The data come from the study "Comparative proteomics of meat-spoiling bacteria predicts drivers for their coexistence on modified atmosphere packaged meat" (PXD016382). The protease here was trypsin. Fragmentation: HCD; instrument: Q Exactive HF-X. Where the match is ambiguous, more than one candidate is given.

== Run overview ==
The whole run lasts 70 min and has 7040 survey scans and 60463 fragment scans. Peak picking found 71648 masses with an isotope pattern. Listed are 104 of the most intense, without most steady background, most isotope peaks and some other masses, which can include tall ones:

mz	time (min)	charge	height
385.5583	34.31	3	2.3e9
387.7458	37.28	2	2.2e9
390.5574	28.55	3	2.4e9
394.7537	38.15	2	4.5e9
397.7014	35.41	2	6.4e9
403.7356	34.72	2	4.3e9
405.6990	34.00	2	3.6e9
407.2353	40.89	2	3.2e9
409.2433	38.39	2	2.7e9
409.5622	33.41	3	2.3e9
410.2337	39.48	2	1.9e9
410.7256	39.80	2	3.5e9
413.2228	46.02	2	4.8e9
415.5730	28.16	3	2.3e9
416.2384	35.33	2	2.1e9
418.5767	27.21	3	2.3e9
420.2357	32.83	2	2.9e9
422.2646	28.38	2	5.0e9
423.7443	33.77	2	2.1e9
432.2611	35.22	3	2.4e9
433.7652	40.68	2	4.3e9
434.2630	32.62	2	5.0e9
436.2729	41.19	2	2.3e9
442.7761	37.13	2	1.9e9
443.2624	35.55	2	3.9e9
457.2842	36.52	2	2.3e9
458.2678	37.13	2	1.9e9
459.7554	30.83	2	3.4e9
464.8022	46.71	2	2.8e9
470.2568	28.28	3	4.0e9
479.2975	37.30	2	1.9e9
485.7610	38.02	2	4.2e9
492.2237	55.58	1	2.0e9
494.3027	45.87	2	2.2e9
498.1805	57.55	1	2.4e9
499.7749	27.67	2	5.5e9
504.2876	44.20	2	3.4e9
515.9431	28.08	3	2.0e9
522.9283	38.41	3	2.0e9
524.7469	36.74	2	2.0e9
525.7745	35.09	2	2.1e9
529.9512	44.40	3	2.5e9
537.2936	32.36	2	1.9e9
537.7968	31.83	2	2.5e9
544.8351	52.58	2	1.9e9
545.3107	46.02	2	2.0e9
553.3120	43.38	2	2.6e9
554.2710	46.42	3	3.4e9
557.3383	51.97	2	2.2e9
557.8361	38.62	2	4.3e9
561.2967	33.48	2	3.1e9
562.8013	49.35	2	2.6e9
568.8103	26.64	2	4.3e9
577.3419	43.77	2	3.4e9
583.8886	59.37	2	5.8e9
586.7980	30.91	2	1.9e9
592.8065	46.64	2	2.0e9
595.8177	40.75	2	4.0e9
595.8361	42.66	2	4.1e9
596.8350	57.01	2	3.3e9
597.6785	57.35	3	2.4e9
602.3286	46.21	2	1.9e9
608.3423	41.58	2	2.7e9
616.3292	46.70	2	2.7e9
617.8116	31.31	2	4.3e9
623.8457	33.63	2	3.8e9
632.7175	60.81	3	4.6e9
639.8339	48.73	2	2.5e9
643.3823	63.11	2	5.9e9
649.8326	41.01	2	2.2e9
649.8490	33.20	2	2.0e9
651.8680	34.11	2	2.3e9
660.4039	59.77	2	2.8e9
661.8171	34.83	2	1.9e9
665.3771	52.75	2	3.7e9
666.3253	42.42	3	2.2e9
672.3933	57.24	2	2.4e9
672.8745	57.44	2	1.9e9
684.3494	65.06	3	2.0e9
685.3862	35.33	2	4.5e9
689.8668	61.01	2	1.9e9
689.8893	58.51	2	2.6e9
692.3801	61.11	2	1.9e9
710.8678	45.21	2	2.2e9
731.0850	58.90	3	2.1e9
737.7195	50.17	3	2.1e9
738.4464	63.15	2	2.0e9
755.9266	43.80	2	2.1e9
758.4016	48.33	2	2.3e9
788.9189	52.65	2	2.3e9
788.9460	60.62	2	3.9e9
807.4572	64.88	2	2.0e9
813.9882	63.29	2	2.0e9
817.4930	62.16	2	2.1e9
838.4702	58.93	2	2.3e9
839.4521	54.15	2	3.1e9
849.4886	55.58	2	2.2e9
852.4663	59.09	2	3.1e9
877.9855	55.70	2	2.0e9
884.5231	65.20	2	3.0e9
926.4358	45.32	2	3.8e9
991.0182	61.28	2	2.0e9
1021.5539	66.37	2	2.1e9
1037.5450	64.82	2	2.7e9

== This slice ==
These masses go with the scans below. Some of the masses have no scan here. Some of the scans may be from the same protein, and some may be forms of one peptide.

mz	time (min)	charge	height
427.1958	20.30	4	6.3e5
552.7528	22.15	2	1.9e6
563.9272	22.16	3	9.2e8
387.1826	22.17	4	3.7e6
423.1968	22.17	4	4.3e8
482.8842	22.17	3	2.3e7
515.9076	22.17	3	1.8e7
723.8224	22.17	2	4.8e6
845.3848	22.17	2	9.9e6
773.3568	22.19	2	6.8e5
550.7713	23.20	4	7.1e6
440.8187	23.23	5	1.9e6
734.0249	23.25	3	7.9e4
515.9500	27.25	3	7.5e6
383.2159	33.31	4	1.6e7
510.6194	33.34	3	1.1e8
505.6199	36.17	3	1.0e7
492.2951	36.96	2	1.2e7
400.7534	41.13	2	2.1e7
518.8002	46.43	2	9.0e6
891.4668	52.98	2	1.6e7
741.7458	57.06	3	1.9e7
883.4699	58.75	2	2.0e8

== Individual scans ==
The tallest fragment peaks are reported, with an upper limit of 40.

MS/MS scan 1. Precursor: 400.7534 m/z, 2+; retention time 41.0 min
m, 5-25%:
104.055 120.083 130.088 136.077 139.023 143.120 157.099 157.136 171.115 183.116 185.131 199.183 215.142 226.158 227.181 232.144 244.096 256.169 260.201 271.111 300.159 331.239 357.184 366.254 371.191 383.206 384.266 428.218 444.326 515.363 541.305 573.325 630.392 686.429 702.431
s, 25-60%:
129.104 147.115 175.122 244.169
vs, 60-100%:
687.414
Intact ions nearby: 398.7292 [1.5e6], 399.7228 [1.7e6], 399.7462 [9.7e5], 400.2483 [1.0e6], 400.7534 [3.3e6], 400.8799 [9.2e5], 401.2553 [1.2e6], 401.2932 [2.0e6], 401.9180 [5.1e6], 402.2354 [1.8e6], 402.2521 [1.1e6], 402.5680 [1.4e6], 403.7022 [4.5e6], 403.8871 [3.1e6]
Candidates, best first:
* IGN[+0.9840]ALALK 95%
Protein: Large ribosomal subunit protein uL2 (rplB, A0A1D2JV97)
Peak annotations:
y1-H2O	129.104
y1-NH3	130.088
a2	143.120
y1	147.115
AL-CO internal	157.136
b2	171.115
AL internal	185.131
GN[+0.9840]A internal	244.096
ALA internal	256.169
y2	260.201
N[+0.9840]AL internal	300.159
y3	331.239
b4	357.184
y4	444.326
y5	515.363
b6	541.305
y6	630.392
y7	687.414

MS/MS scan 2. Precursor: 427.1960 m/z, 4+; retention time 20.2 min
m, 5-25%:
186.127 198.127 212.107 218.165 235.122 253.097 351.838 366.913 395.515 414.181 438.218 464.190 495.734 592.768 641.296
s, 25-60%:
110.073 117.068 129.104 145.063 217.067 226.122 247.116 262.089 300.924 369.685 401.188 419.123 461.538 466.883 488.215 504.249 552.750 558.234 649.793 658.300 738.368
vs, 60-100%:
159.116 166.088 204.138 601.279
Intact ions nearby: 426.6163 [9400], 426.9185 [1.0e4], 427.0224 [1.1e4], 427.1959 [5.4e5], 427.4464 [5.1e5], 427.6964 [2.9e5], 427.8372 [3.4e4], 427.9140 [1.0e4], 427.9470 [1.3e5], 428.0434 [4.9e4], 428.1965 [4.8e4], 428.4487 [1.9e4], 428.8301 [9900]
Candidates, best first:
* GSVM[+15.9949]NPNDHPHGGGEGK 99%
Protein: Large ribosomal subunit protein uL2 (rplB, A0A1D2JV97)
Peak annotations:
Imm-H	110.073
a2	117.068
y1-H2O	129.104
b2	145.063
y2-H2O	186.127
y2	204.138
NP internal	212.107
b3-H2O	226.122
HP internal	235.122
VM[+15.9949] internal	247.116
DH internal	253.097
M[+15.9949]N internal	262.089
y8²⁺	369.685
y12³⁺	401.188
y9²⁺	438.218
y14³⁺	488.215
y10²⁺	495.734
y6	504.249
y11²⁺	552.750
y12-NH3²⁺	592.768
y12²⁺	601.279
y13-NH3²⁺	649.793
y13²⁺	658.300
y8	738.368

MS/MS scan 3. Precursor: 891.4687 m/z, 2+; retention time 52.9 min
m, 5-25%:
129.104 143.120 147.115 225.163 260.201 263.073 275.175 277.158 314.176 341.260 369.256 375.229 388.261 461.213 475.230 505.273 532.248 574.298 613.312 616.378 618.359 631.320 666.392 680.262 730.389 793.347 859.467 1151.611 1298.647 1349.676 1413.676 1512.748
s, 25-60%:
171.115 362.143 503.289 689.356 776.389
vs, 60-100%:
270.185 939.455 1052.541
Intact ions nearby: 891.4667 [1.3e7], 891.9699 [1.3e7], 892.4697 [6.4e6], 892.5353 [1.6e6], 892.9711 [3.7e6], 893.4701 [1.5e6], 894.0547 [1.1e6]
Candidates, best first:
* GLVVDM[+15.9949]VIYSGEGADIK 99%
Protein: Large ribosomal subunit protein uL2 (rplB, A0A1D2JV97)
Peak annotations:
y1-H2O	129.104
a2	143.120
y1	147.115
b2	171.115
y2	260.201
DM[+15.9949] internal	263.073
b3	270.185
IY internal	277.158
VVD internal	314.176
a4	341.260
VDM[+15.9949] internal	362.143
b4	369.256
y3	375.229
VVDM[+15.9949] internal	461.213
DM[+15.9949]VI internal	475.230
y5	503.289
b6-H2O	613.312
b6	631.320
b7-CH4SO	666.392
y7	689.356
b7	730.389
y8	776.389
p-CH4SO²⁺	859.467
y9	939.455
y10	1052.541
y11	1151.611
y12	1298.647
y13-CH4SO	1349.676
y13	1413.676
y14	1512.748

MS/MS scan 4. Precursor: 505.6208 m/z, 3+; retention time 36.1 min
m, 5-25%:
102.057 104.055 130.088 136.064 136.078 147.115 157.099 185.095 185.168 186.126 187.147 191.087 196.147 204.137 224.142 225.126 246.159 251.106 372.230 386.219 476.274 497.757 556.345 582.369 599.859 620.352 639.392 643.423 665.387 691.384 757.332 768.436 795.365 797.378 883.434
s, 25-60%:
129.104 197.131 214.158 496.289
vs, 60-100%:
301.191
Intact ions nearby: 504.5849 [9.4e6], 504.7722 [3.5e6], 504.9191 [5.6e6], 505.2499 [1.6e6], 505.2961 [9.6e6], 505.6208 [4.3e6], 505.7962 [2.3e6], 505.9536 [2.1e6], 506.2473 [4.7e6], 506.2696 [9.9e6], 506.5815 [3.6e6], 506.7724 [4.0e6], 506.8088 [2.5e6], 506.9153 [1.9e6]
Candidates, best first:
* SPMSPWGKPTLGKK picked at isotope +1 90%
Protein: Large ribosomal subunit protein uL2 (rplB, A0A1D2JV97)
Peak annotations:
Imm-M	104.055
y1-H2O	129.104
y1-NH3	130.088
y1	147.115
a2	157.099
b2	185.095
y13³⁺	476.274
y10²⁺	556.345
y11²⁺	599.859
y6	643.423
y12²⁺	665.387

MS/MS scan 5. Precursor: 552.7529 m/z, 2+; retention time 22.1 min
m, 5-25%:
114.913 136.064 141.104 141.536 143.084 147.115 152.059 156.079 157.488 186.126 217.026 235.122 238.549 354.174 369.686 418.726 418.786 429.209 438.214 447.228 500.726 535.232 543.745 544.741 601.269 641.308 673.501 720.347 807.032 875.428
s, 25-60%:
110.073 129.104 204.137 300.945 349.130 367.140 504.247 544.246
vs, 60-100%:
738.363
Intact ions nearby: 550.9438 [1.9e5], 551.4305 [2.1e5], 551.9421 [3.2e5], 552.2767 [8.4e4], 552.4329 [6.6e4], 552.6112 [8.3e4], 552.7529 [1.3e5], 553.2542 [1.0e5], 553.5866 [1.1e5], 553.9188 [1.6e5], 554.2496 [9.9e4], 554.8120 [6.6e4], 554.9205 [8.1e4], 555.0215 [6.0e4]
Against scan 2, this peptide measures about 601.26 Da lighter. The peaks in common include scan 2's y2, y6, y8, y8²⁺ and y9²⁺.
Candidates, best first:
* NDHPHGGGEGK 99%
Protein: Large ribosomal subunit protein uL2 (rplB, A0A1D2JV97)
Peak annotations:
Imm-H	110.073
y1-H2O	129.104
y1	147.115
y2-H2O	186.126
y2	204.137
HP internal	235.122
b3-H2O	349.130
b3	367.140
y8²⁺	369.686
y5-H2O	429.209
y9²⁺	438.214
y5	447.228
y6	504.247
PHGGGE internal	535.232
p-H2O²⁺	543.745
p-NH3²⁺	544.246
y7	641.308
y8-H2O	720.347
y8	738.363
y9	875.428

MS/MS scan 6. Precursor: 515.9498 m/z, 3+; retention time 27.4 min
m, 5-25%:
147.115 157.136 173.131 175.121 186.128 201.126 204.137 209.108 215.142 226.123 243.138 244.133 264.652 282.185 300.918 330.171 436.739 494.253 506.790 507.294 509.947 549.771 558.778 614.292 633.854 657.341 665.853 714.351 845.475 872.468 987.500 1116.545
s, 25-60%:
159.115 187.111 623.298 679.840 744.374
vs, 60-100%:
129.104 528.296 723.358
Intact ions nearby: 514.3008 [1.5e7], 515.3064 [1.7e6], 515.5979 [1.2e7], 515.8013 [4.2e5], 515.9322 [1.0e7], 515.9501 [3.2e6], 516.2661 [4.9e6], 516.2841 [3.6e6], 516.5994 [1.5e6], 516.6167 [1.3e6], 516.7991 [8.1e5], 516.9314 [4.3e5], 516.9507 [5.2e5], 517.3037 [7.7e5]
Candidates, best first: unassigned

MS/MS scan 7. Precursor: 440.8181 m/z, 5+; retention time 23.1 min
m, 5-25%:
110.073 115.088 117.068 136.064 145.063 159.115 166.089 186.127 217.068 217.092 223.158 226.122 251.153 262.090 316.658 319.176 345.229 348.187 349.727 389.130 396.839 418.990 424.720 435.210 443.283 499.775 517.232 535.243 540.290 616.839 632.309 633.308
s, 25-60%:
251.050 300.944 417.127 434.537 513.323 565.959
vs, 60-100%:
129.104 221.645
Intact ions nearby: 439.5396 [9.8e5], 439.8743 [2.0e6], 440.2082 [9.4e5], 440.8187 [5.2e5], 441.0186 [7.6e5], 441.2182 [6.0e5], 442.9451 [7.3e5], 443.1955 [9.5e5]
Relative to scan 2, the neutral mass is about 494.30 Da heavier. Shared peaks include that scan's b2. Moved by the same mass, divided by the ion's charge: that scan's y8²⁺ to 616.839 (y13²⁺ here), y12³⁺ to 565.959 (y17³⁺ here).
Candidates, best first:
* GSVM[+15.9949]NPNDHPHGGGEGKAPIGR 90%
Protein: Large ribosomal subunit protein uL2 (rplB, A0A1D2JV97)
Peak annotations:
Imm-H	110.073
a2	117.068
b2	145.063
y4²⁺	221.645
b3-H2O	226.122
y3	345.229
y7²⁺	349.727
y11²⁺	499.775
y5	513.323
y17³⁺	565.959
y13²⁺	616.839

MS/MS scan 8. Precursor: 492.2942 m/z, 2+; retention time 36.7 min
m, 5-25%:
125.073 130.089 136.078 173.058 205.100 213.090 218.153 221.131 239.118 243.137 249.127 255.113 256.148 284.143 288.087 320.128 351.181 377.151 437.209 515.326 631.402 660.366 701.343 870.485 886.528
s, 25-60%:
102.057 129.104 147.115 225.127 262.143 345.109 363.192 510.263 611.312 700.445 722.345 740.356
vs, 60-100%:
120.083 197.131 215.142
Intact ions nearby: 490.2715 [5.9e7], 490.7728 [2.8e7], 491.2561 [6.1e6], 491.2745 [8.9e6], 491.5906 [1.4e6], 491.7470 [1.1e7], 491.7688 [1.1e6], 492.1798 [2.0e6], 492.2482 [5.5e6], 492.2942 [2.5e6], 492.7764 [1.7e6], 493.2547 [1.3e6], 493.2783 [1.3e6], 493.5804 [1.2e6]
Candidates, best first:
* PWGKPTLGK 80%
Protein: Large ribosomal subunit protein uL2 (rplB, A0A1D2JV97), if the peptide is right
Peak annotations:
y1-H2O	129.104
y1-NH3	130.089
y1	147.115
a2	256.148
b2	284.143
y5	515.326
y7	700.445
y8	886.528

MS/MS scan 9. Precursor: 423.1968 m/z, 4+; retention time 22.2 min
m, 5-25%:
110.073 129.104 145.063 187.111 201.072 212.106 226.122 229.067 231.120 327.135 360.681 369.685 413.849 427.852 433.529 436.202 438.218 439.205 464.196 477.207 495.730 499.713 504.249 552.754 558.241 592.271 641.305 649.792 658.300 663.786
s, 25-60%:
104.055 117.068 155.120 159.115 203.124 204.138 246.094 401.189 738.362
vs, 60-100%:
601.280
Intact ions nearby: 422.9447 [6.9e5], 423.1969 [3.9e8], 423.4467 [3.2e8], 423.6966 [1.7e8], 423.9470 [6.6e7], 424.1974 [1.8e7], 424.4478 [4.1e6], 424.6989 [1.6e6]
Against scan 2, the neutral mass is about 16.00 Da lighter. Shared peaks include scan 2's y8, y8²⁺, y9²⁺, y10²⁺, y11²⁺, y12²⁺, y12³⁺ and y13²⁺.
Candidates, best first:
* GSVMNPNDHPHGGGEGK 99%
Protein: Large ribosomal subunit protein uL2 (rplB, A0A1D2JV97)
Peak annotations:
Imm-M	104.055
Imm-H	110.073
a2	117.068
y1-H2O	129.104
b2	145.063
y2-NH3	187.111
VM-CO internal	203.124
y2	204.138
NP internal	212.106
b3-H2O	226.122
VM internal	231.120
MN internal	246.094
PND internal	327.135
y8-H2O²⁺	360.681
y8²⁺	369.685
y12³⁺	401.189
y9²⁺	438.218
y13³⁺	439.205
PNDH internal	464.196
y10²⁺	495.730
y6	504.249
y11²⁺	552.754
y12-H2O²⁺	592.271
y12²⁺	601.280
y7	641.305
y13-NH3²⁺	649.792
y13²⁺	658.300
y8	738.362

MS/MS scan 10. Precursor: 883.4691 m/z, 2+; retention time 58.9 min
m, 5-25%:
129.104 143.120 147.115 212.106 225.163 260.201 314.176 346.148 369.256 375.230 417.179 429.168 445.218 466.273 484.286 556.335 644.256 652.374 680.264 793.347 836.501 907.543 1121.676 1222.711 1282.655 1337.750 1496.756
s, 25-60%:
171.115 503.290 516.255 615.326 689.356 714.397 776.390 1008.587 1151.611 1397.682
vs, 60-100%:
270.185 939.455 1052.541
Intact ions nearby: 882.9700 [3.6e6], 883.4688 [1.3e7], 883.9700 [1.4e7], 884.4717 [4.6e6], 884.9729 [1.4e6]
Compared with scan 3, this peptide measures about 16.00 Da lighter. Shared peaks include scan 3's y2, y3, y5, y7, y8, y9, y10 and y11. Shifted by that mass: scan 3's b6 to 615.326, b7 to 714.397, y12 to 1282.655, y13 to 1397.682, y14 to 1496.756.
Candidates, best first:
* GLVVDMVIYSGEGADIK 99%
Protein: Large ribosomal subunit protein uL2 (rplB, A0A1D2JV97)
Peak annotations:
y1-H2O	129.104
a2	143.120
y1	147.115
b2	171.115
y2	260.201
b3	270.185
VVD internal	314.176
VDM internal	346.148
b4	369.256
y3	375.230
VVDM internal	445.218
b5-H2O	466.273
b5	484.286
y5	503.290
b6	615.326
y7	689.356
b7	714.397
y8	776.390
y9	939.455
y10	1052.541
y11	1151.611
y12	1282.655
y13	1397.682
y14	1496.756

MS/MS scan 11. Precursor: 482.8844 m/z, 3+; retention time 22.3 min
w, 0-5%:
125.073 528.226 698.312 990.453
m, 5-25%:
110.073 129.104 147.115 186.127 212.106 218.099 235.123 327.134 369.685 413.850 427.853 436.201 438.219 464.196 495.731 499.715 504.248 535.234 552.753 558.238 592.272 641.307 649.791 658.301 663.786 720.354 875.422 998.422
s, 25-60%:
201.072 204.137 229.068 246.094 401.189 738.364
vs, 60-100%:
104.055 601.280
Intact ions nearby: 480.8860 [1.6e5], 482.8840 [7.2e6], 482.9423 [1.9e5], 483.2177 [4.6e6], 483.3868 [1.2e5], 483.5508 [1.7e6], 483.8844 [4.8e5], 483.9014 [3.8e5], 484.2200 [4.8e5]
Compared with scan 9, the neutral mass is about 243.13 Da lighter. The two peak together, so the shorter may have broken off the longer in the ion source. Recurring here: that scan's y8, y8²⁺, y9²⁺, y10²⁺, y11²⁺, y12²⁺, y12³⁺ and y13²⁺.
Candidates, best first:
* MNPNDHPHGGGEGK 99%
Protein: Large ribosomal subunit protein uL2 (rplB, A0A1D2JV97)
Peak annotations:
Imm-M	104.055
Imm-H	110.073
y1-H2O	129.104
y1	147.115
y2-H2O	186.127
y2	204.137
NP internal	212.106
a2	218.099
b2-NH3	229.068
HP internal	235.123
b2	246.094
PND internal	327.134
y8²⁺	369.685
y12³⁺	401.189
y9²⁺	438.219
PNDH internal	464.196
y10²⁺	495.731
y6	504.248
PHGGGE internal	535.234
y11²⁺	552.753
y12-H2O²⁺	592.272
y12²⁺	601.280
y7	641.307
y13-NH3²⁺	649.791
y13²⁺	658.301
PNDHPH internal	698.312
y8-H2O	720.354
y8	738.364
y9	875.422
y10	990.453

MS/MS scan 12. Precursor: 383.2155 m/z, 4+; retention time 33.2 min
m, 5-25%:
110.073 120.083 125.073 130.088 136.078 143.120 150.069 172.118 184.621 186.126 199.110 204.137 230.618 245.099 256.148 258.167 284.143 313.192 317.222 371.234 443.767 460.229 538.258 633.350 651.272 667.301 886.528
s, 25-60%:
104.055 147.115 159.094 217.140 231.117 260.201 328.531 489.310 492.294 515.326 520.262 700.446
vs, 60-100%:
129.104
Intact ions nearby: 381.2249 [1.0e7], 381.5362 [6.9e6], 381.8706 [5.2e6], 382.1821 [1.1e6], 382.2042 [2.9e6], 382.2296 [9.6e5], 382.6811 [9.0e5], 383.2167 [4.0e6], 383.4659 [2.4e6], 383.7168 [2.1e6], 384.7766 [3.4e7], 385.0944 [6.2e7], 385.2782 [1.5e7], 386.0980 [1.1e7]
Candidates, best first:
* KSPM[+15.9949]SPWGKPTLGK 99%
Protein: Large ribosomal subunit protein uL2 (rplB, A0A1D2JV97)
Peak annotations:
Imm-M	104.055
y1-H2O	129.104
y1-NH3	130.088
y1	147.115
Imm-W	159.094
y2-H2O	186.126
b2-NH3	199.110
y2	204.137
b4²⁺	230.618
PM[+15.9949] internal	245.099
PW-CO internal	256.148
y5²⁺	258.167
PW internal	284.143
b3	313.192
y3	317.222
y9³⁺	328.531
y8²⁺	443.767
b4	460.229
y9²⁺	492.294
y5	515.326
y7	700.446
y8	886.528

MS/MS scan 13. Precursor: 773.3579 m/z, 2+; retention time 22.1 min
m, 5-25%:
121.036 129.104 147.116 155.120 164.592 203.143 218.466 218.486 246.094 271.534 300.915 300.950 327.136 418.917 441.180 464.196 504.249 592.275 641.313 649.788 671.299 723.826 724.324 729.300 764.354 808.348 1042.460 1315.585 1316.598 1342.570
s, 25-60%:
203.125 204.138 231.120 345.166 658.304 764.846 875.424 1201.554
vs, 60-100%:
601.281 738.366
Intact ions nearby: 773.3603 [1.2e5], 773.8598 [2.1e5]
Against scan 11, this peptide measures about 99.07 Da heavier. The two peak together, so the shorter may have broken off the longer in the ion source. The peaks in common include that scan's y1, y2, y6, y7, y8, y9, y12²⁺ and y13²⁺. Moved by the same mass: scan 11's b2 to 345.166 (b3 here).
Candidates, best first:
* VMNPNDHPHGGGEGK 99%
Protein: Large ribosomal subunit protein uL2 (rplB, A0A1D2JV97)
Peak annotations:
y1-H2O	129.104
y1	147.116
a2	203.125
y2	204.138
b2	231.120
MN internal	246.094
PND internal	327.136
b3	345.166
NPND internal	441.180
PNDH internal	464.196
y6	504.249
y12-H2O²⁺	592.275
y12²⁺	601.281
y7	641.313
y13-NH3²⁺	649.788
y13²⁺	658.304
b6	671.299
y14²⁺	723.826
y14²⁺ M+1	724.324
y8	738.366
p-H2O²⁺	764.354
p-NH3²⁺	764.846
b7	808.348
y9	875.424
b9	1042.460
y12	1201.554
y13	1315.585
y13 M+1	1316.598
b13	1342.570

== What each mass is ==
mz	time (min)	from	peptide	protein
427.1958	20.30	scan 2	GSVM[+15.9949]NPNDHPHGGGEGK	rplB
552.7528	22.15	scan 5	NDHPHGGGEGK	rplB
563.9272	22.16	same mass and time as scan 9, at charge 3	GSVMNPNDHPHGGGEGK	rplB
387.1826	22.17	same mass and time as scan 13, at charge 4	VMNPNDHPHGGGEGK	rplB
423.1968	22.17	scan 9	GSVMNPNDHPHGGGEGK	rplB
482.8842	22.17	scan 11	MNPNDHPHGGGEGK	rplB
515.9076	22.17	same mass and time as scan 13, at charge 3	VMNPNDHPHGGGEGK	rplB
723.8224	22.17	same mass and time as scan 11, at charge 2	MNPNDHPHGGGEGK	rplB
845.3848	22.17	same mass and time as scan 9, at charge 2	GSVMNPNDHPHGGGEGK	rplB
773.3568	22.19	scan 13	VMNPNDHPHGGGEGK	rplB
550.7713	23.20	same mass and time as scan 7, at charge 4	GSVM[+15.9949]NPNDHPHGGGEGKAPIGR	rplB
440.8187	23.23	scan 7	GSVM[+15.9949]NPNDHPHGGGEGKAPIGR	rplB
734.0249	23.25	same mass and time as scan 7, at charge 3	GSVM[+15.9949]NPNDHPHGGGEGKAPIGR	rplB
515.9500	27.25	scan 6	no label	-
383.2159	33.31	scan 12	KSPM[+15.9949]SPWGKPTLGK	rplB
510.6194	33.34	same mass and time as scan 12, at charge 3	KSPM[+15.9949]SPWGKPTLGK	rplB
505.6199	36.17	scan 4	SPMSPWGKPTLGKK picked at isotope +1	rplB
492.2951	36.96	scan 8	PWGKPTLGK (uncertain)	rplB, if the peptide is right
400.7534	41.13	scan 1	IGN[+0.9840]ALALK	rplB
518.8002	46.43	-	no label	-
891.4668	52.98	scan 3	GLVVDM[+15.9949]VIYSGEGADIK	rplB
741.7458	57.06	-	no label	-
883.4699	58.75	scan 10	GLVVDMVIYSGEGADIK	rplB

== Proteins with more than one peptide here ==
- Scans 1, 2, 3, 4, 5, 7, 9, 10, 11, 12 and 13: 9 peptides of Large ribosomal subunit protein uL2 (rplB, A0A1D2JV97). These scans cover residues 109-133 and 223-259 of its 277 residues. Scan 8 may belong here too.